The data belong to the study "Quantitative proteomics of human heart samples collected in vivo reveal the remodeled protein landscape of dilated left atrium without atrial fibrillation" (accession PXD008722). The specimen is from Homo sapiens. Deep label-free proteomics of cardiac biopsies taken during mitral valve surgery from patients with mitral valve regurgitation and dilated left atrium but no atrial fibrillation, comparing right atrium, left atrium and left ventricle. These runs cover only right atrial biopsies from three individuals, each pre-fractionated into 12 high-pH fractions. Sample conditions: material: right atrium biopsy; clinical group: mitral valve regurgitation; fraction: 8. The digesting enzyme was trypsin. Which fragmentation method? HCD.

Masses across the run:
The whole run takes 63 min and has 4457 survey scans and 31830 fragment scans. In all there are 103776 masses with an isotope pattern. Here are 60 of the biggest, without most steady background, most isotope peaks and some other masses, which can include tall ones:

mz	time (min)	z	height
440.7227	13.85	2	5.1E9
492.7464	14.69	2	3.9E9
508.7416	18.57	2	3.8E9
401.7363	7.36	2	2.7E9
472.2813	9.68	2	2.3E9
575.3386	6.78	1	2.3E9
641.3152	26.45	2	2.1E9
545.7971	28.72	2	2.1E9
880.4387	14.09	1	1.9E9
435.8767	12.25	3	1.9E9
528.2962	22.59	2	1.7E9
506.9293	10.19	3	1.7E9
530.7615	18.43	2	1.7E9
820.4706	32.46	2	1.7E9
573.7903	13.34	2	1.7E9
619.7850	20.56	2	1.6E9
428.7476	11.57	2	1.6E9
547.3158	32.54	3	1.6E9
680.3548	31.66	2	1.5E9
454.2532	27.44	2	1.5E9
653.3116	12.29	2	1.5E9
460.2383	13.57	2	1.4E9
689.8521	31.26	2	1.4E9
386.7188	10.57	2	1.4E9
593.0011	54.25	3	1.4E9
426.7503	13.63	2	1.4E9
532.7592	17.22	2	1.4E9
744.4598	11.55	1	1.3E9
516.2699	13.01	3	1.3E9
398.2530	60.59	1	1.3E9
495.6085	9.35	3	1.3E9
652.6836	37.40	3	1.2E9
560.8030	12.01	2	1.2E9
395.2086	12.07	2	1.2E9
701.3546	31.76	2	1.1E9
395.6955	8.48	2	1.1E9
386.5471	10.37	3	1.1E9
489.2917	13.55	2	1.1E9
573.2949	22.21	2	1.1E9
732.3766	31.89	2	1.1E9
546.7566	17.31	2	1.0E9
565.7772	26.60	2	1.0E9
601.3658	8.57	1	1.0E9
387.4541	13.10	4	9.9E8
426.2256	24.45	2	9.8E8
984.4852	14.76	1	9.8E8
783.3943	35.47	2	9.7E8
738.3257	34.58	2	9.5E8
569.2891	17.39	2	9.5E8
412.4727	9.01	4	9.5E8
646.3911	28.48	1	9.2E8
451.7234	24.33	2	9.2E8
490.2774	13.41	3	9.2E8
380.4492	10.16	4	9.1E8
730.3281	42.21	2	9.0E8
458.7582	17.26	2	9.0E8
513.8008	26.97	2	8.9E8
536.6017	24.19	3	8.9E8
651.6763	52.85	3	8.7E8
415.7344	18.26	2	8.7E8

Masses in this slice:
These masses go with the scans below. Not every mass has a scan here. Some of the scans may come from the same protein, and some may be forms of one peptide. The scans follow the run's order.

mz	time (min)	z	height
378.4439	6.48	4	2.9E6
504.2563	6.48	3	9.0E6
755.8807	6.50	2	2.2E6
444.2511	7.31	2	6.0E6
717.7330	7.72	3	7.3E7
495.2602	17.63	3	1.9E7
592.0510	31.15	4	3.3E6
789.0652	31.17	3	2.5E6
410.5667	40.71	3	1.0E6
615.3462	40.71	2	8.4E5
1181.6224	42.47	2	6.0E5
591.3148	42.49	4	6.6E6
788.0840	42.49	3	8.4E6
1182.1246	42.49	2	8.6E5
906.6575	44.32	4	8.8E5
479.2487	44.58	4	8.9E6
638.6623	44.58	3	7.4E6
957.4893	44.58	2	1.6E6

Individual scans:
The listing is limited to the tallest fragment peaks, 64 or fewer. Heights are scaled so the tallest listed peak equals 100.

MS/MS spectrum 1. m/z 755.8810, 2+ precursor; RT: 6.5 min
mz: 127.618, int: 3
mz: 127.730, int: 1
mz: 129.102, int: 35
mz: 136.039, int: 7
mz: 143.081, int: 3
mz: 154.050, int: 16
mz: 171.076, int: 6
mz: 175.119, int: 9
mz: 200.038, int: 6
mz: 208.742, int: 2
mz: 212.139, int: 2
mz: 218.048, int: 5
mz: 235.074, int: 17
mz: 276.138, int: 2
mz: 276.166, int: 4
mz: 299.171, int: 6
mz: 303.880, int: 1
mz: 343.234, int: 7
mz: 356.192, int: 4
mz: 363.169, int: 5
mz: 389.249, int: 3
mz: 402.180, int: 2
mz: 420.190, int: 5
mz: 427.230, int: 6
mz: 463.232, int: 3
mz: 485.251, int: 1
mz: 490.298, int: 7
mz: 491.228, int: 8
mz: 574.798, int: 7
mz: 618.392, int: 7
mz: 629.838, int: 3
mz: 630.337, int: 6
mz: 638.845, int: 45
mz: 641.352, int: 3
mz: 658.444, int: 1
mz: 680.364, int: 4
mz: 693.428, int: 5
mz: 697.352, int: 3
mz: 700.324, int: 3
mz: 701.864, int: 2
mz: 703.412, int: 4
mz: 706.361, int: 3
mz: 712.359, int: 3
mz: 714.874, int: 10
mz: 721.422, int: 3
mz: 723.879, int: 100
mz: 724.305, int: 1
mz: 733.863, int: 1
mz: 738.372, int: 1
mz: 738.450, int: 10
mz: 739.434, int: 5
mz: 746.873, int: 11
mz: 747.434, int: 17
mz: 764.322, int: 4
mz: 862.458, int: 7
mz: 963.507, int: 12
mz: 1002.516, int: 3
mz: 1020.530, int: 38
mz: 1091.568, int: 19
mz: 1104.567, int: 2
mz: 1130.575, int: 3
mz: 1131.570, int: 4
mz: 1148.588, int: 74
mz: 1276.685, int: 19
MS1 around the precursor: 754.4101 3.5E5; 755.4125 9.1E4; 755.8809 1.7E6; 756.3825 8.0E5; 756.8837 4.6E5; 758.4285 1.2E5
Interpreted peaks:
m/z 175.119: y1 +R
m/z 276.166: y2 +T
m/z 389.249: y3 +L
m/z 490.298: y4 +T
m/z 618.392: y5 +K
m/z 747.434: y6 +E
m/z 862.458: y7 +D
m/z 963.507: y8 +T
m/z 1020.530: y9 +G
m/z 1091.568: y10 +A
m/z 1148.588: y11 +G
m/z 574.798: y11 2+
m/z 1276.685: y12 +K
m/z 638.845: y12 2+
m/z 712.359: y13 2+ +M[+15.9949]
m/z 235.074: b2 +SM[+15.9949]
m/z 363.169: b3 +K
m/z 420.190: b4 +G
m/z 491.228: b5 +A
m/z 764.322: b8 +GTD
m/z 1002.516: y9-H2O
m/z 1130.575: y11-H2O
m/z 1131.570: y11-NH3
m/z 629.838: y12-H2O 2+
m/z 630.337: y12-NH3 2+
m/z 680.364: y13-CH4SO 2+
m/z 171.076: b2-CH4SO
m/z 299.171: b3-CH4SO
m/z 356.192: b4-CH4SO
m/z 402.180: b4-H2O
m/z 427.230: b5-CH4SO
m/z 700.324: b8-CH4SO
m/z 463.232: a5
m/z 723.879: parent-CH4SO 2+
m/z 746.873: parent-H2O 2+
m/z 276.138: int(M[+15.9949]K)
m/z 343.234: int(KTL)
Peptide matches:
1. SM[+15.9949]KGAGTDEKTLTR (99%)
Source protein: Annexin A6 (ANXA6, P08133)

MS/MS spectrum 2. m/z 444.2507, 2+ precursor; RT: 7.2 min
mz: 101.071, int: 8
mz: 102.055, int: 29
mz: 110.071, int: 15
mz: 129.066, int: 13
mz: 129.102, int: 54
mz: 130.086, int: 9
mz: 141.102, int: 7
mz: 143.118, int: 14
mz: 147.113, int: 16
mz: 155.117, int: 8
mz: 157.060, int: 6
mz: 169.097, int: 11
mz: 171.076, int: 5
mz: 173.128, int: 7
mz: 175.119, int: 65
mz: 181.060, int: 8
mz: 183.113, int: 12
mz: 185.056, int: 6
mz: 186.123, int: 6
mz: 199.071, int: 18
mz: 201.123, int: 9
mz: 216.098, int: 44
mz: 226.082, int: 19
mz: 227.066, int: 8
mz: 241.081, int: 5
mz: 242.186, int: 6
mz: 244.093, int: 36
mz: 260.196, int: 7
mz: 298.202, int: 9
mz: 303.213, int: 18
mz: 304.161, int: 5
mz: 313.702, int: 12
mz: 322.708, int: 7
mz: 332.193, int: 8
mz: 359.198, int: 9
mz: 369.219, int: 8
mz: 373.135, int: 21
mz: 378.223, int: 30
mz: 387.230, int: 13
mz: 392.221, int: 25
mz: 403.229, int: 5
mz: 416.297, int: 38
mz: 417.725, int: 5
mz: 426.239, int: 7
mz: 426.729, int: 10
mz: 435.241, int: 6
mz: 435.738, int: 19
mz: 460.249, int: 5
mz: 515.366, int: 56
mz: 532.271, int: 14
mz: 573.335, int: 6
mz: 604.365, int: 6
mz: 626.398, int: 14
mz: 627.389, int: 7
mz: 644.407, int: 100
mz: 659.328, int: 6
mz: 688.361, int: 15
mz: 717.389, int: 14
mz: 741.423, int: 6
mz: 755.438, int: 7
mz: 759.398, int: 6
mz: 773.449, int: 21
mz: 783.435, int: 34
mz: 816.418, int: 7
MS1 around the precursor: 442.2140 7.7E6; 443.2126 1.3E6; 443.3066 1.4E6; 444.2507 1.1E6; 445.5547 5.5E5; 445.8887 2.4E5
Interpreted peaks:
m/z 175.119: y1 +R
m/z 303.213: y2 +K
m/z 416.297: y3 +L
m/z 515.366: y4 +V
m/z 644.407: y5 +E
m/z 322.708: y5 2+
m/z 773.449: y6 +E
m/z 387.230: y6 2+
m/z 244.093: b2 +NE
m/z 373.135: b3 +E
m/z 626.398: y5-H2O
m/z 313.702: y5-H2O 2+
m/z 755.438: y6-H2O
m/z 378.223: y6-H2O 2+
m/z 226.082: b2-H2O
m/z 227.066: b2-NH3
m/z 216.098: a2
m/z 435.241: parent-H2O 2+
m/z 435.738: parent-NH3 2+
m/z 242.186: int(LK)
m/z 102.055: Imm-E
Peptide matches:
1. NEEVLKR (99%)
Source protein: Transforming acidic coiled-coil-containing protein 2 (TACC2, O95359)

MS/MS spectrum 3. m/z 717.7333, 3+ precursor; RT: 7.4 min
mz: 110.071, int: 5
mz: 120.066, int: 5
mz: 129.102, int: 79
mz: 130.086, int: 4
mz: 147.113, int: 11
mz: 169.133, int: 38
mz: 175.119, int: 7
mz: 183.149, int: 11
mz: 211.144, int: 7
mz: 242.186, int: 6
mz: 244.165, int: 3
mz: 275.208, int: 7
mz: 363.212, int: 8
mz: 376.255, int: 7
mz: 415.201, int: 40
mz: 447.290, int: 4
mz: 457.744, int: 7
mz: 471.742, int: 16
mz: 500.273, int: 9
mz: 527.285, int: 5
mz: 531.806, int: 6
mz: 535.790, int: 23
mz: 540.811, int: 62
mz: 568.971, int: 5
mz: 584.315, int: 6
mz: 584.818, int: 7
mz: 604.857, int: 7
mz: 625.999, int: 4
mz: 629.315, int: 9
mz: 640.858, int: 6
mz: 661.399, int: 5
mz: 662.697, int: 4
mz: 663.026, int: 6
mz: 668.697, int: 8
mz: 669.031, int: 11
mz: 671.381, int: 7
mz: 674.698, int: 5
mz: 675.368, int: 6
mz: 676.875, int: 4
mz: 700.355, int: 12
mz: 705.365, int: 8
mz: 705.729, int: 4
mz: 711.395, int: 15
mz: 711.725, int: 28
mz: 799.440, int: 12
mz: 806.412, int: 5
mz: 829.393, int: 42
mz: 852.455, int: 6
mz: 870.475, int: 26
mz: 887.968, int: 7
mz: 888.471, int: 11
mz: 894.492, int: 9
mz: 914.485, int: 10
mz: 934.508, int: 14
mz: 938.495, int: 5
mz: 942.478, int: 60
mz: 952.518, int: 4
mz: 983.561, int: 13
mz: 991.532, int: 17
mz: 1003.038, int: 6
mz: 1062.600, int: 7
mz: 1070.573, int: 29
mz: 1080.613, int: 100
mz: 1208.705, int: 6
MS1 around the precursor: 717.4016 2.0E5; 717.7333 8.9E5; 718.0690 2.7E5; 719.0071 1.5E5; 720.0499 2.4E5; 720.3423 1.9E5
Interpreted peaks: none made
Peptide matches: unidentified

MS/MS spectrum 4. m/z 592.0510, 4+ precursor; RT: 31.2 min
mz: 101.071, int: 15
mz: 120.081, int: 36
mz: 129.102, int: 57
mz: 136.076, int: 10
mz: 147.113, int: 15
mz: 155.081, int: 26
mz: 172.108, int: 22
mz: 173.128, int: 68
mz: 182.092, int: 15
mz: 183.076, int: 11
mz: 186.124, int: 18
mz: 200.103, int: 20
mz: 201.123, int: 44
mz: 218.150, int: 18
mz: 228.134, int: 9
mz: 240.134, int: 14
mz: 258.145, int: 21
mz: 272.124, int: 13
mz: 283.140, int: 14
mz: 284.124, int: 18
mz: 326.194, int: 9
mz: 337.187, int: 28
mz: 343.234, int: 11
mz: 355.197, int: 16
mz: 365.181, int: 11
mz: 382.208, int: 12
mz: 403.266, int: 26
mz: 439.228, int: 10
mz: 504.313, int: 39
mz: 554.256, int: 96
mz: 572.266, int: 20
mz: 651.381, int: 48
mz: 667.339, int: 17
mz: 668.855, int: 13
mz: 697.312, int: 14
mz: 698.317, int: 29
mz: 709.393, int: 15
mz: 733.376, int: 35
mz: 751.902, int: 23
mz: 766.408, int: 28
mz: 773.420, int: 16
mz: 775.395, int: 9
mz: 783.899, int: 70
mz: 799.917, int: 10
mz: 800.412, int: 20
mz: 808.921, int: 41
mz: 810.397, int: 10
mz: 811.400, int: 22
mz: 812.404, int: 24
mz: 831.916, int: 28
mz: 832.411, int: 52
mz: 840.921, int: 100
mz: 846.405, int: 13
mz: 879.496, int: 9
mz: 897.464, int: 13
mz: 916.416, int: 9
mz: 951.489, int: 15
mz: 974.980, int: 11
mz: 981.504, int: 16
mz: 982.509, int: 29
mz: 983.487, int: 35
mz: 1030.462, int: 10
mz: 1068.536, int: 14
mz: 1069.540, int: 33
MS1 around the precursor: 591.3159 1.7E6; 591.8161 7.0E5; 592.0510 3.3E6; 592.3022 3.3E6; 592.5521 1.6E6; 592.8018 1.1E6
Interpreted peaks:
m/z 147.113: y1 +K
m/z 218.150: y2 +A
m/z 403.266: y4 +GK
m/z 504.313: y5 +T
m/z 651.381: y6 +F
m/z 326.194: y6 2+
m/z 766.408: y7 +D
m/z 879.496: y8 +L
m/z 668.855: y12 2+
m/z 733.376: y13 2+ +E
m/z 783.899: y14 2+ +T
m/z 840.921: y15 2+ +N
m/z 897.464: y16 2+ +I
m/z 983.487: y18 2+ +GD
m/z 200.103: b2 +QA
m/z 572.266: b6
m/z 129.102: y1-H2O
m/z 201.123: y2-NH3
m/z 751.902: y14-CH4SO 2+
m/z 808.921: y15-CH4SO 2+
m/z 831.916: y15-H2O 2+
m/z 832.411: y15-NH3 2+
m/z 951.489: y18-CH4SO 2+
m/z 974.980: y18-NH3 2+
m/z 182.092: b2-H2O
m/z 183.076: b2-NH3
m/z 283.140: b3-H2O
m/z 284.124: b3-NH3
m/z 382.208: b4-H2O
m/z 439.228: b5-H2O
m/z 554.256: b6-H2O
m/z 667.339: b7-H2O
m/z 101.071: a1
m/z 172.108: a2
m/z 155.081: int(PG)
m/z 186.124: int(GK)
m/z 228.134: int(IN)
m/z 240.134: int(TVG-H2O)
m/z 258.145: int(TVG)
m/z 272.124: int(VGD)
m/z 120.081: Imm-F
Peptide matches:
1. QATVGDINTERPGM[+15.9949]LDFTGKAK (99%)
Source protein: Acyl-CoA-binding protein (DBI, P07108)

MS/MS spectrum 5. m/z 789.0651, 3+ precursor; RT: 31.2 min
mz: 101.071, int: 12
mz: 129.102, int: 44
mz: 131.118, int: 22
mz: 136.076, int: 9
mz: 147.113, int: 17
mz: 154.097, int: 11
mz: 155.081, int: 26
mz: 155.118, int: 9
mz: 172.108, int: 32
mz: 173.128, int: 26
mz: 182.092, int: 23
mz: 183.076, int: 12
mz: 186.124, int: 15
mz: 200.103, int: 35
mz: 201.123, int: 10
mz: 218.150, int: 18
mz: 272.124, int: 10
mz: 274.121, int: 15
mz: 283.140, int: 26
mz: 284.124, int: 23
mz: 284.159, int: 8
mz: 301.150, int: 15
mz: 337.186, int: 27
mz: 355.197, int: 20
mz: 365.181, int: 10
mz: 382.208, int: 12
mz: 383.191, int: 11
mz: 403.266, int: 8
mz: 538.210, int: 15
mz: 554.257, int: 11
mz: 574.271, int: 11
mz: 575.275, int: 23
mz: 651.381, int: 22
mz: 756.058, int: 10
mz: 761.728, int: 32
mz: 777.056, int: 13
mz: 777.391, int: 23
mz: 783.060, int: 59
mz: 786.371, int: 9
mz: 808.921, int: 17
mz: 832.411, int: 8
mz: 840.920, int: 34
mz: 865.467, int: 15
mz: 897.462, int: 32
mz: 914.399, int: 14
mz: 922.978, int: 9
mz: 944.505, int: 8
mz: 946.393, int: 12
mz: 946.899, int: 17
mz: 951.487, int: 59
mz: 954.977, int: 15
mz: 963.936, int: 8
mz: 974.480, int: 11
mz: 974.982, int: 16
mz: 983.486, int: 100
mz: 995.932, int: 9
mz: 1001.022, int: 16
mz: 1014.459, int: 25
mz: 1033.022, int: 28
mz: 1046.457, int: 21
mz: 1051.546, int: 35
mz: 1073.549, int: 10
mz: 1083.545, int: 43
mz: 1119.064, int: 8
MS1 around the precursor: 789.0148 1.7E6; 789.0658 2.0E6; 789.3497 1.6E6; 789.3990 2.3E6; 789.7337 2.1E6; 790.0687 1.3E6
Same neutral mass as scan 4, at another charge and at about the same time. Recurring here: that scan's b2, y1, y2, y4, y6, y15 2+, y16 2+ and y18 2+.
Interpreted peaks:
m/z 147.113: y1 +K
m/z 218.150: y2 +A
m/z 403.266: y4 +GK
m/z 651.381: y6 +FT
m/z 1083.545: y10
m/z 840.920: y15 2+
m/z 897.462: y16 2+ +I
m/z 954.977: y17 2+ +D
m/z 983.486: y18 2+ +G
m/z 1033.022: y19 2+ +V
m/z 1119.064: y21 2+ +AT
m/z 200.103: b2 +QA
m/z 301.150: b3 +T
m/z 129.102: y1-H2O
m/z 201.123: y2-NH3
m/z 808.921: y15-CH4SO 2+
m/z 832.411: y15-NH3 2+
m/z 865.467: y16-CH4SO 2+
m/z 922.978: y17-CH4SO 2+
m/z 951.487: y18-CH4SO 2+
m/z 974.480: y18-H2O 2+
m/z 974.982: y18-NH3 2+
m/z 1001.022: y19-CH4SO 2+
m/z 182.092: b2-H2O
m/z 183.076: b2-NH3
m/z 283.140: b3-H2O
m/z 284.124: b3-NH3
m/z 382.208: b4-H2O
m/z 383.191: b4-NH3
m/z 554.257: b6-H2O
m/z 101.071: a1
m/z 172.108: a2
m/z 783.060: parent-H2O 3+
m/z 155.081: int(PG)
m/z 186.124: int(GK)
m/z 272.124: int(VGD)
Peptide matches:
1. QATVGDINTERPGM[+15.9949]LDFTGKAK (95%)
Source protein: Acyl-CoA-binding protein (DBI, P07108)

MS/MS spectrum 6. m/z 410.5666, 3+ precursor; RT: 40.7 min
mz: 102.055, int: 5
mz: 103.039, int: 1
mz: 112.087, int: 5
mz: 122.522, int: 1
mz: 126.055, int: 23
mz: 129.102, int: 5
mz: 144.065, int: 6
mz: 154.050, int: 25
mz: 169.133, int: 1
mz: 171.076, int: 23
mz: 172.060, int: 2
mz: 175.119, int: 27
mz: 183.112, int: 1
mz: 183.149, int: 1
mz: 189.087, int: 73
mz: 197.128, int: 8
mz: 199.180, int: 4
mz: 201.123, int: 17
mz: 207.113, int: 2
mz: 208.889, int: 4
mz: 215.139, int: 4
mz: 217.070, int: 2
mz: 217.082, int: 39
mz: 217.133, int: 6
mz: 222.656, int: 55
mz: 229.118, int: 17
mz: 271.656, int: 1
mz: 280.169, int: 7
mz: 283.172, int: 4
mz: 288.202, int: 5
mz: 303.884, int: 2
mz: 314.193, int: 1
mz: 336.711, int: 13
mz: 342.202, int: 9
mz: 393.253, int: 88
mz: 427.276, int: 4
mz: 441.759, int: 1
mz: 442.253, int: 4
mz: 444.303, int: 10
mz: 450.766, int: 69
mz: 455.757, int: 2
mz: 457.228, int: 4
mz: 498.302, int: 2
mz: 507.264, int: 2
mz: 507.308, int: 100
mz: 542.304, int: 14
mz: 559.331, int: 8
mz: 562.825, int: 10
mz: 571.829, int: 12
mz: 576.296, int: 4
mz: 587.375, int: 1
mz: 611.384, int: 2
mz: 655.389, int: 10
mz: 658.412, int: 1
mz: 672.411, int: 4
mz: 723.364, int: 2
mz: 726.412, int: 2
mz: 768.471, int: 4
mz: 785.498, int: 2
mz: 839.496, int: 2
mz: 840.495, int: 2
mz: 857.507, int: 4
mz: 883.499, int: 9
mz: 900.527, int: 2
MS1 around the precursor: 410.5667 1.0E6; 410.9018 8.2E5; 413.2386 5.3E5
Interpreted peaks:
m/z 175.119: y1 +R
m/z 444.303: y3 +IR
m/z 222.656: y3 2+
m/z 559.331: y4 +N[+0.9840]
m/z 280.169: y4 2+
m/z 672.411: y5 +L
m/z 336.711: y5 2+
m/z 785.498: y6 +L
m/z 393.253: y6 2+
m/z 900.527: y7 +D
m/z 450.766: y7 2+
m/z 507.308: y8 2+ +I
m/z 571.829: y9 2+ +E
m/z 217.082: b2 +SE
m/z 314.193: y2-NH3
m/z 427.276: y3-NH3
m/z 542.304: y4-NH3
m/z 271.656: y4-NH3 2+
m/z 655.389: y5-NH3
m/z 768.471: y6-NH3
m/z 883.499: y7-NH3
m/z 441.759: y7-H2O 2+
m/z 442.253: y7-NH3 2+
m/z 498.302: y8-H2O 2+
m/z 562.825: y9-H2O 2+
m/z 189.087: a2
m/z 201.123: int(ID-CO)
m/z 229.118: int(ID)
m/z 342.202: int(IDL)
m/z 457.228: int(DLLN[+0.9840])
m/z 102.055: Imm-E
m/z 112.087: Imm-R-NH3
Peptide matches:
1. SEIDLLN[+0.9840]IRR (99%)
Source protein: Annexin A6 (ANXA6, P08133)

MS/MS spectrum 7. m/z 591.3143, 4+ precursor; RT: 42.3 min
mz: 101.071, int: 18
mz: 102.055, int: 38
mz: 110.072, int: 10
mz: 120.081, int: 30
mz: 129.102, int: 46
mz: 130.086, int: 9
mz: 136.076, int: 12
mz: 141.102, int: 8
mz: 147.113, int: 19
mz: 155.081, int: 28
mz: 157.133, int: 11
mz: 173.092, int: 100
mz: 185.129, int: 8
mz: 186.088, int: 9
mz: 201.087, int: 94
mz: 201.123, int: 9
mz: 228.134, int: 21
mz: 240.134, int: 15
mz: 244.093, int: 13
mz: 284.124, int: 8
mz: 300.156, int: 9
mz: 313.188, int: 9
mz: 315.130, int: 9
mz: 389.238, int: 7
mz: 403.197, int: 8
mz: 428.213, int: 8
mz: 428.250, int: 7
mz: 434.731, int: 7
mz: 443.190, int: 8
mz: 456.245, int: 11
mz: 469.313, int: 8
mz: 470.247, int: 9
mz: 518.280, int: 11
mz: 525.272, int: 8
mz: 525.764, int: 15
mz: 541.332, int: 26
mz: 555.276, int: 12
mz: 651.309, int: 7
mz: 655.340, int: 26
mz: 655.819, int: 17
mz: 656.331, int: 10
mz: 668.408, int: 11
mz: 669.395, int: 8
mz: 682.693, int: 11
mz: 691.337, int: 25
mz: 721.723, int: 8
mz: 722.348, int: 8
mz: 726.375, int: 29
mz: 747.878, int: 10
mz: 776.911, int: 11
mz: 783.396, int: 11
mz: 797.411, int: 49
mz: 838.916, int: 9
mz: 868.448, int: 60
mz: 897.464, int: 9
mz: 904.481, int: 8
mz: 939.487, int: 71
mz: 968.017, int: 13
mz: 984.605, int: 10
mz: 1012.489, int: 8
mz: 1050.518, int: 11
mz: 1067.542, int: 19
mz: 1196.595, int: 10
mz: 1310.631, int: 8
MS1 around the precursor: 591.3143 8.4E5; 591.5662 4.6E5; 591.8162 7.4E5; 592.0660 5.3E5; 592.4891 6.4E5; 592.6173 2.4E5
Interpreted peaks:
m/z 147.113: y1 +K
m/z 389.238: y3 +LE
m/z 518.280: y4 +E
m/z 655.340: y5 +H
m/z 726.375: y6 +A
m/z 797.411: y7 +A
m/z 868.448: y8 +A
m/z 434.731: y8 2+
m/z 939.487: y9 +A
m/z 470.247: y9 2+
m/z 1067.542: y10 +Q
m/z 1196.595: y11 +E
m/z 1310.631: y12 +N
m/z 655.819: y12 2+
m/z 691.337: y13 2+ +A
m/z 747.878: y14 2+ +L
m/z 783.396: y15 2+ +A
m/z 968.017: y18 2+ +KLQ
m/z 201.087: b2 +AE
m/z 300.156: b3 +V
m/z 428.213: b4 +Q
m/z 669.395: b6 +KL
m/z 129.102: y1-H2O
m/z 130.086: y1-NH3
m/z 1050.518: y10-NH3
m/z 525.272: y10-H2O 2+
m/z 525.764: y10-NH3 2+
m/z 838.916: y16-NH3 2+
m/z 173.092: a2
m/z 157.133: int(AL-CO)
m/z 185.129: int(AL)
m/z 186.088: int(AN)
m/z 228.134: int(VQ)
m/z 244.093: int(NE)
m/z 313.188: int(LQA)
m/z 315.130: int(ANE)
m/z 443.190: int(ANEQ)
m/z 469.313: int(VQKL)
m/z 101.071: Imm-Q
m/z 102.055: Imm-E
m/z 110.072: Imm-H
Peptide matches:
1. AEVQKLQALANEQAAAAHELEK (99%)
Source protein: Kinectin (KTN1, Q86UP2)

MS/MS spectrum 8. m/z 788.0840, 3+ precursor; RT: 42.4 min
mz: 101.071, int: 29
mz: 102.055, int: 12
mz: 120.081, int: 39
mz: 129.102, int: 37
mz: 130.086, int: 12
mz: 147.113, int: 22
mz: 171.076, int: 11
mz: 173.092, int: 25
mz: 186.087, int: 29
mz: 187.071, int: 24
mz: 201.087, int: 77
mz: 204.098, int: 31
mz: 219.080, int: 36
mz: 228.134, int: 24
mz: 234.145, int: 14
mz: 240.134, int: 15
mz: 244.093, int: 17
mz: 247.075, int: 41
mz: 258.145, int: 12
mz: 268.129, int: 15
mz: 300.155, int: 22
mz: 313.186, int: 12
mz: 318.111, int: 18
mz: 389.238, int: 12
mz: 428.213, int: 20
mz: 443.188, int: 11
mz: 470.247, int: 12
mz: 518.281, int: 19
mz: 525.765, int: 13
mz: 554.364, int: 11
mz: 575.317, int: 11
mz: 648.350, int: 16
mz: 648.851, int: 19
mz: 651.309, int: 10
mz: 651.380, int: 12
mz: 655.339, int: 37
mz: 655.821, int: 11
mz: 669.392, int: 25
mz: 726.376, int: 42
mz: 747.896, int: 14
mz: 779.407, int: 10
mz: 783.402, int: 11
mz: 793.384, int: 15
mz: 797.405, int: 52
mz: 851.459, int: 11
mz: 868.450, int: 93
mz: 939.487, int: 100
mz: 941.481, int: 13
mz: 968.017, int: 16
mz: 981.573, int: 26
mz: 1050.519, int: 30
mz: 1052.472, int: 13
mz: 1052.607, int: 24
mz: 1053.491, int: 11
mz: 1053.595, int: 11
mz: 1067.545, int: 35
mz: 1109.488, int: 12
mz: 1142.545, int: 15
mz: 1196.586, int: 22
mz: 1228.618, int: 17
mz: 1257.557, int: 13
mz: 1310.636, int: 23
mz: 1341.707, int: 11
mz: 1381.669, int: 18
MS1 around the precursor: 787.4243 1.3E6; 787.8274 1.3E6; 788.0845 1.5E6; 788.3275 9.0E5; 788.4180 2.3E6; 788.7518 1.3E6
Same neutral mass as scan 7, at another charge and at about the same time. The peaks in common include that scan's y9, y9 2+, y10, y11, y12, y12 2+, y15 2+ and y18 2+.
Interpreted peaks:
m/z 147.113: y1 +K
m/z 389.238: y3 +LE
m/z 518.281: y4 +E
m/z 655.339: y5 +H
m/z 726.376: y6 +A
m/z 868.450: y8 +AA
m/z 939.487: y9 +A
m/z 470.247: y9 2+
m/z 1067.545: y10 +Q
m/z 1196.586: y11 +E
m/z 1310.636: y12 +N
m/z 655.821: y12 2+
m/z 1381.669: y13 +A
m/z 783.402: y15 2+ +AL
m/z 968.017: y18 2+ +KLQ
m/z 201.087: b2 +AE
m/z 300.155: b3 +V
m/z 428.213: b4 +Q
m/z 669.392: b6 +KL
m/z 981.573: b9 +QAL
m/z 1052.607: b10 +A
m/z 648.350: b12 2+ +NE
m/z 747.896: b14 2+ +QA
m/z 129.102: y1-H2O
m/z 130.086: y1-NH3
m/z 258.145: y2-H2O
m/z 779.407: y7-H2O
m/z 1050.519: y10-NH3
m/z 525.765: y10-NH3 2+
m/z 651.380: b6-H2O
m/z 851.459: b8-NH3
m/z 575.317: b11-NH3 2+
m/z 173.092: a2
m/z 186.087: int(AN)
m/z 228.134: int(VQ)
m/z 244.093: int(NE)
m/z 313.186: int(LQA)
m/z 443.188: int(ANEQ)
m/z 101.071: Imm-Q
m/z 102.055: Imm-E
m/z 648.851: b12 2+ iso1
Peptide matches:
1. AEVQKLQALANEQAAAAHELEK (99%)
Source protein: Kinectin (KTN1, Q86UP2)

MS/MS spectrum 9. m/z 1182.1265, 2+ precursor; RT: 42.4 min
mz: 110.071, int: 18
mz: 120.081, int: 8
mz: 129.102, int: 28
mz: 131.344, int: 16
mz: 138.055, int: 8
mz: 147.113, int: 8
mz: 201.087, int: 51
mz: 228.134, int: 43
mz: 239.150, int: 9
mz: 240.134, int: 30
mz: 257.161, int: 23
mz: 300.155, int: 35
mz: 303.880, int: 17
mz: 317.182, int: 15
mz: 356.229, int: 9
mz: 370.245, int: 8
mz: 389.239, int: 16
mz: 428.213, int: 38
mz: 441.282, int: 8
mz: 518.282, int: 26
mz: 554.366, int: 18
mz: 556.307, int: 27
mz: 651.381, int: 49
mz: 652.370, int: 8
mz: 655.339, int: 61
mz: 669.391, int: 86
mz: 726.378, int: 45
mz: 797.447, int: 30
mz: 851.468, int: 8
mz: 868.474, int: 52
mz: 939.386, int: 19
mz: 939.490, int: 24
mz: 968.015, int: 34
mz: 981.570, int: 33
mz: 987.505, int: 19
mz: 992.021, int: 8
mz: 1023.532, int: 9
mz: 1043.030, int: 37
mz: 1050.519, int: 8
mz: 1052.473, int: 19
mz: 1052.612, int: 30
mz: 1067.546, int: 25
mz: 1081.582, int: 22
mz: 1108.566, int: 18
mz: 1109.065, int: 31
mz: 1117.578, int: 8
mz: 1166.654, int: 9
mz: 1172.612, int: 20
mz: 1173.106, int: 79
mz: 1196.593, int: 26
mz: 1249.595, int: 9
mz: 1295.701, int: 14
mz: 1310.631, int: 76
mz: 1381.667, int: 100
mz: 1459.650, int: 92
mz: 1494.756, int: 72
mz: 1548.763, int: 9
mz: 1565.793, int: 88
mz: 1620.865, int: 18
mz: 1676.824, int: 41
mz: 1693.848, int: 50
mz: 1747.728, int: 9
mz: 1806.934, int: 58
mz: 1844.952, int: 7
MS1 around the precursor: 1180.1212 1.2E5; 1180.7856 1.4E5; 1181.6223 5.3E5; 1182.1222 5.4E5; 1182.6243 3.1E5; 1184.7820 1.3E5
Interpreted peaks:
m/z 147.113: y1 +K
m/z 389.239: y3 +LE
m/z 518.282: y4 +E
m/z 655.339: y5 +H
m/z 726.378: y6 +A
m/z 939.490: y9 +AAA
m/z 1067.546: y10 +Q
m/z 1196.593: y11 +E
m/z 1310.631: y12 +N
m/z 1381.667: y13 +A
m/z 1494.756: y14 +L
m/z 1565.793: y15 +A
m/z 1693.848: y16 +Q
m/z 1806.934: y17 +L
m/z 968.015: y18 2+ +K
m/z 1081.582: y20 2+ +VQ
m/z 201.087: b2 +AE
m/z 300.155: b3 +V
m/z 428.213: b4 +Q
m/z 556.307: b5 +K
m/z 669.391: b6 +L
m/z 797.447: b7 +Q
m/z 981.570: b9 +AL
m/z 1052.612: b10 +A
m/z 1166.654: b11 +N
m/z 1295.701: b12 +E
m/z 1844.952: b18
m/z 987.505: b19 2+ +E
m/z 1108.566: b21 2+ +LE
m/z 129.102: y1-H2O
m/z 1050.519: y10-NH3
m/z 1548.763: y15-NH3
m/z 1676.824: y16-NH3
m/z 1023.532: y19-NH3 2+
m/z 651.381: b6-H2O
m/z 652.370: b6-NH3
m/z 851.468: b8-NH3
m/z 1172.612: parent-H2O 2+
m/z 1173.106: parent-NH3 2+
m/z 228.134: int(VQ)
m/z 257.161: int(QK)
m/z 356.229: int(VQK)
m/z 370.245: int(QKL)
m/z 441.282: int(KLQA)
m/z 110.071: Imm-H
m/z 1109.065: b21 2+ iso1
Peptide matches:
1. AEVQKLQALANEQAAAAHELEK at M+1 (99%)
Source protein: Kinectin (KTN1, Q86UP2)

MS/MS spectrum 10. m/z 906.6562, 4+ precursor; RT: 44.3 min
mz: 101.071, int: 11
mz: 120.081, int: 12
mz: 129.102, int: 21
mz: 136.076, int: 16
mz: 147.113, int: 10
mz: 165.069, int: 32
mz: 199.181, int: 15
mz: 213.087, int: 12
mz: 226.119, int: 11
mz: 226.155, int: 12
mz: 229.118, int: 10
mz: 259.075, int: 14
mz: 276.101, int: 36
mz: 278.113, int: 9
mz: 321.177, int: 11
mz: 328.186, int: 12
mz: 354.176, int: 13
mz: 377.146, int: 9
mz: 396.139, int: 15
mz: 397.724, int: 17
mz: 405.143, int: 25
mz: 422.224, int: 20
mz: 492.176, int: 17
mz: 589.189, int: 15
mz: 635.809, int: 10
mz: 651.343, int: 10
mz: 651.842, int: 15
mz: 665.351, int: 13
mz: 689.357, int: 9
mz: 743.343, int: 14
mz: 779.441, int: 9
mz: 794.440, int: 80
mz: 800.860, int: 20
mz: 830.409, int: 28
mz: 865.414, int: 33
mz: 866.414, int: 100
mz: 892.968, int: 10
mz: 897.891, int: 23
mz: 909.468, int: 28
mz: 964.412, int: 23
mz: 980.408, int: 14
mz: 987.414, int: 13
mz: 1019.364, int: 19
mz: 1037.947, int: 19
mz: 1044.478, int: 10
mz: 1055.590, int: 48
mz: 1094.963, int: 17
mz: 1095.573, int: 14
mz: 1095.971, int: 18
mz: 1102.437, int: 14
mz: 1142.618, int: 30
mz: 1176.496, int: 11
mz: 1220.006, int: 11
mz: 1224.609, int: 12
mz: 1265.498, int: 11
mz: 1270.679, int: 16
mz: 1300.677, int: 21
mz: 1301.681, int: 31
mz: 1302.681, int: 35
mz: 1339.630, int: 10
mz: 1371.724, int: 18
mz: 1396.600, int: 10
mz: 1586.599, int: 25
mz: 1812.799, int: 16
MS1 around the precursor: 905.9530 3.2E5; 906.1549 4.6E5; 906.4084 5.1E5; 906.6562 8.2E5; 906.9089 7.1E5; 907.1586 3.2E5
Interpreted peaks:
m/z 147.113: y1 +K
m/z 321.177: y3 +SS
m/z 422.224: y4 +T
m/z 794.440: y7 +PFK
m/z 397.724: y7 2+
m/z 909.468: y8 +D
m/z 1095.573: y10 +SV
m/z 1224.609: y11 +E
m/z 1339.630: y12 +D
m/z 800.860: y14 2+ +TC[+57.0215]
m/z 1812.799: y16 +PD
m/z 964.412: y17 2+ +D
m/z 1037.947: y18 2+ +F
m/z 1094.963: y19 2+ +N
m/z 1176.496: y20 2+ +Y
m/z 1220.006: y21 2+ +S
m/z 1396.600: y24 2+ +PQQ
m/z 276.101: b2 +M[+15.9949]Q
m/z 405.143: b3 +E
m/z 492.176: b4 +S
m/z 830.409: b7 +PKL
m/z 635.809: b11 2+
m/z 129.102: y1-H2O
m/z 897.891: y16-H2O 2+
m/z 259.075: b2-NH3
m/z 377.146: a3
m/z 213.087: int(DP)
m/z 226.119: int(PQ)
m/z 226.155: int(PK)
m/z 278.113: int(YN)
m/z 354.176: int(PQQ)
m/z 589.189: int(PDTC[+57.0215]D)
m/z 101.071: Imm-Q
m/z 120.081: Imm-F
m/z 136.076: Imm-Y
Peptide matches:
1. M[+15.9949]QESPKLPQQSYNFDPDTC[+57.0215]DESVDPFKTSSK at M+2 (99%)
Source protein: Transforming acidic coiled-coil-containing protein 2 (TACC2, O95359)

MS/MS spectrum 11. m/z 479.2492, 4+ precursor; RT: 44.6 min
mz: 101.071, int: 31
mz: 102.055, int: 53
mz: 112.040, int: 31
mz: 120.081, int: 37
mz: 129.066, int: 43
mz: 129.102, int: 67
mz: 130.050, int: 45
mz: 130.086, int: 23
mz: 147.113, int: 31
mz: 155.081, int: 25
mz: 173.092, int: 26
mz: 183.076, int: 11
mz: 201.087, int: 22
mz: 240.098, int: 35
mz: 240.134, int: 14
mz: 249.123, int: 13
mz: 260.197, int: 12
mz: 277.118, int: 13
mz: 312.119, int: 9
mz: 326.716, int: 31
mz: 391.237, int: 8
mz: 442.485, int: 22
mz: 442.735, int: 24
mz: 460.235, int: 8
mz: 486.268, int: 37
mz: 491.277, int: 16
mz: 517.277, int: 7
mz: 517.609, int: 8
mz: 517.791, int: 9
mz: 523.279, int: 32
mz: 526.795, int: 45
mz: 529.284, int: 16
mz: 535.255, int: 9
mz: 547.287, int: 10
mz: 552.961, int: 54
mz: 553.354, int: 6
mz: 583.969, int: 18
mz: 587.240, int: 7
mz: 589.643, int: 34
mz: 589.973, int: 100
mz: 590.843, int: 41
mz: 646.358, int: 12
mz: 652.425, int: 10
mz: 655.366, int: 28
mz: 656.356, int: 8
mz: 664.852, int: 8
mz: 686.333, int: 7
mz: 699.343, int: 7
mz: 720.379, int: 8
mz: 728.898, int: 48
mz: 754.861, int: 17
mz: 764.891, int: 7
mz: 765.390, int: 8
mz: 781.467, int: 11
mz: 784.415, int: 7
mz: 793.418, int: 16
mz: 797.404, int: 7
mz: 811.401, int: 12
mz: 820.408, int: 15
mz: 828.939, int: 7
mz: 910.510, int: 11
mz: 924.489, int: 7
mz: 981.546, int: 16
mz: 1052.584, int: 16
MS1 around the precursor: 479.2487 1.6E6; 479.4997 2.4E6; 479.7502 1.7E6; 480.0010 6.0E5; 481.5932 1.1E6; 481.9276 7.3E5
Interpreted peaks:
m/z 147.113: y1 +K
m/z 260.197: y2 +L
m/z 553.354: y4 +RH
m/z 652.425: y5 +V
m/z 326.716: y5 2+
m/z 781.467: y6 +E
m/z 391.237: y6 2+
m/z 910.510: y7 +E
m/z 981.546: y8 +A
m/z 491.277: y8 2+
m/z 1052.584: y9 +A
m/z 526.795: y9 2+
m/z 590.843: y10 2+ +K
m/z 655.366: y11 2+ +E
m/z 728.898: y12 2+ +F
m/z 486.268: y12 3+
m/z 793.418: y13 2+ +E
m/z 529.284: y13 3+
m/z 828.939: y14 2+ +A
m/z 552.961: y14 3+
m/z 130.050: b1 +[+42.0106]-S
m/z 129.102: y1-H2O
m/z 130.086: y1-NH3
m/z 517.791: y9-H2O 2+
m/z 646.358: y11-H2O 2+
m/z 720.379: y12-NH3 2+
m/z 784.415: y13-H2O 2+
m/z 240.098: b2-H2O
m/z 312.119: b3-NH3
m/z 587.240: b5-H2O
m/z 102.055: a1
m/z 173.092: int(AE-CO)
m/z 183.076: int(AE-H2O)
m/z 201.087: int(AE)
m/z 249.123: int(EF-CO)
m/z 277.118: int(EF)
m/z 101.071: Imm-Q
m/z 120.081: Imm-F
Peptide matches:
1. [+42.0106]-SQAEFEKAAEEVRHLK (99%)
Source protein: Acyl-CoA-binding protein (DBI, P07108)

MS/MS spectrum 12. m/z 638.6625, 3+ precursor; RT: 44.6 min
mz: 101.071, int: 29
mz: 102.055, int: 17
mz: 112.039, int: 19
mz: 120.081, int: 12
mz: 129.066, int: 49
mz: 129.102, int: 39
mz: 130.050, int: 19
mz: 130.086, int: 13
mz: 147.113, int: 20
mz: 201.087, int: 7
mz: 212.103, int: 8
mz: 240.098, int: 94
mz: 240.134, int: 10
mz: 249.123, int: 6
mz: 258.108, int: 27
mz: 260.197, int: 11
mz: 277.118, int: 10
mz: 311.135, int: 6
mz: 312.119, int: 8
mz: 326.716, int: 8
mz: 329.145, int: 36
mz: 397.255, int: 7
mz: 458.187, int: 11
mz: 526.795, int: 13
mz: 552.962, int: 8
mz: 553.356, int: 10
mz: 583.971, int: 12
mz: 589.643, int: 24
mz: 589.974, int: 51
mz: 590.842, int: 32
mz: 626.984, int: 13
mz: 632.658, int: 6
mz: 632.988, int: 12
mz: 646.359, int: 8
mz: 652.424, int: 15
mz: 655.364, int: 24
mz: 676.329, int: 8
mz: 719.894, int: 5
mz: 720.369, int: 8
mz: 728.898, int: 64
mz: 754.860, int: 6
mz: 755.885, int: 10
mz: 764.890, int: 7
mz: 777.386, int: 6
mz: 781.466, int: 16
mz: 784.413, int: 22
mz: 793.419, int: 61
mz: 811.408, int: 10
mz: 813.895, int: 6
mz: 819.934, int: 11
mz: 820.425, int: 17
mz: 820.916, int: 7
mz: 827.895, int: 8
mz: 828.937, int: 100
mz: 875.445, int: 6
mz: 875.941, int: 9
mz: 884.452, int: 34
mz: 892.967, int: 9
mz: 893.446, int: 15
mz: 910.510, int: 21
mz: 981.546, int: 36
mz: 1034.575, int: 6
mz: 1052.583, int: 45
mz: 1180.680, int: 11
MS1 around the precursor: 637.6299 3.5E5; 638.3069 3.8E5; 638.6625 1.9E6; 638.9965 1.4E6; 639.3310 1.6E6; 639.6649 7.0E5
Same neutral mass as scan 11, at another charge and at about the same time. The peaks in common include that scan's y9, y9 2+, y10 2+, y11 2+, y12 2+, y13 2+, y14 2+ and y14 3+.
Interpreted peaks:
m/z 147.113: y1 +K
m/z 260.197: y2 +L
m/z 397.255: y3 +H
m/z 553.356: y4 +R
m/z 652.424: y5 +V
m/z 326.716: y5 2+
m/z 781.466: y6 +E
m/z 910.510: y7 +E
m/z 981.546: y8 +A
m/z 1052.583: y9 +A
m/z 526.795: y9 2+
m/z 1180.680: y10 +K
m/z 590.842: y10 2+
m/z 655.364: y11 2+ +E
m/z 728.898: y12 2+ +F
m/z 793.419: y13 2+ +E
m/z 828.937: y14 2+ +A
m/z 552.962: y14 3+
m/z 892.967: y15 2+ +Q
m/z 130.050: b1 +[+42.0106]-S
m/z 258.108: b2 +Q
m/z 329.145: b3 +A
m/z 458.187: b4 +E
m/z 827.895: b14 2+
m/z 129.102: y1-H2O
m/z 130.086: y1-NH3
m/z 1034.575: y9-H2O
m/z 646.359: y11-H2O 2+
m/z 719.894: y12-H2O 2+
m/z 784.413: y13-H2O 2+
m/z 819.934: y14-H2O 2+
m/z 820.425: y14-NH3 2+
m/z 240.098: b2-H2O
m/z 311.135: b3-H2O
m/z 312.119: b3-NH3
m/z 102.055: a1
m/z 632.658: parent-H2O 3+
m/z 632.988: parent-NH3 3+
m/z 201.087: int(AE)
m/z 249.123: int(EF-CO)
m/z 277.118: int(EF)
m/z 101.071: Imm-Q
m/z 120.081: Imm-F
Peptide matches:
1. [+42.0106]-SQAEFEKAAEEVRHLK (99%)
Source protein: Acyl-CoA-binding protein (DBI, P07108)

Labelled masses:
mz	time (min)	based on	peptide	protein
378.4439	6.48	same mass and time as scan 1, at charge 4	SM[+15.9949]KGAGTDEKTLTR	ANXA6
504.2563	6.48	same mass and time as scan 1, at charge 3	SM[+15.9949]KGAGTDEKTLTR	ANXA6
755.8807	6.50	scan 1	SM[+15.9949]KGAGTDEKTLTR	ANXA6
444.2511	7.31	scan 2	NEEVLKR	TACC2
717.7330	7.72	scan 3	unlabelled	-
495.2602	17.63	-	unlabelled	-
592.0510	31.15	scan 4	QATVGDINTERPGM[+15.9949]LDFTGKAK	DBI
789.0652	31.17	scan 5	QATVGDINTERPGM[+15.9949]LDFTGKAK	DBI
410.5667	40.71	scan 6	SEIDLLN[+0.9840]IRR	ANXA6
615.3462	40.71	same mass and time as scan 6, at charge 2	SEIDLLN[+0.9840]IRR	ANXA6
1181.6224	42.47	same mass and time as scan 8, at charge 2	AEVQKLQALANEQAAAAHELEK	KTN1
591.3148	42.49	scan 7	AEVQKLQALANEQAAAAHELEK	KTN1
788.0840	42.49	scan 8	AEVQKLQALANEQAAAAHELEK	KTN1
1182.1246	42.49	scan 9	AEVQKLQALANEQAAAAHELEK at M+1	KTN1
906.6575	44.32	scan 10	M[+15.9949]QESPKLPQQSYNFDPDTC[+57.0215]DESVDPFKTSSK at M+2	TACC2
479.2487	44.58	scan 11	[+42.0106]-SQAEFEKAAEEVRHLK	DBI
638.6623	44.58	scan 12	[+42.0106]-SQAEFEKAAEEVRHLK	DBI
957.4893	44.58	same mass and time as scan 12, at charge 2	[+42.0106]-SQAEFEKAAEEVRHLK	DBI

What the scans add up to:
- Scans 1 and 6: 2 peptides of Annexin A6 (ANXA6, P08133). These scans cover residues 611-624 and 630-639 of its 673 residues.
- Scans 2 and 10: 2 peptides of Transforming acidic coiled-coil-containing protein 2 (TACC2, O95359). These scans cover residues 2356-2386 and 2852-2858 of its 2948 residues.
- Scans 4, 5, 11 and 12: 2 peptides of Acyl-CoA-binding protein (DBI, P07108). These scans cover residues 2-17 and 34-55 of its 87 residues.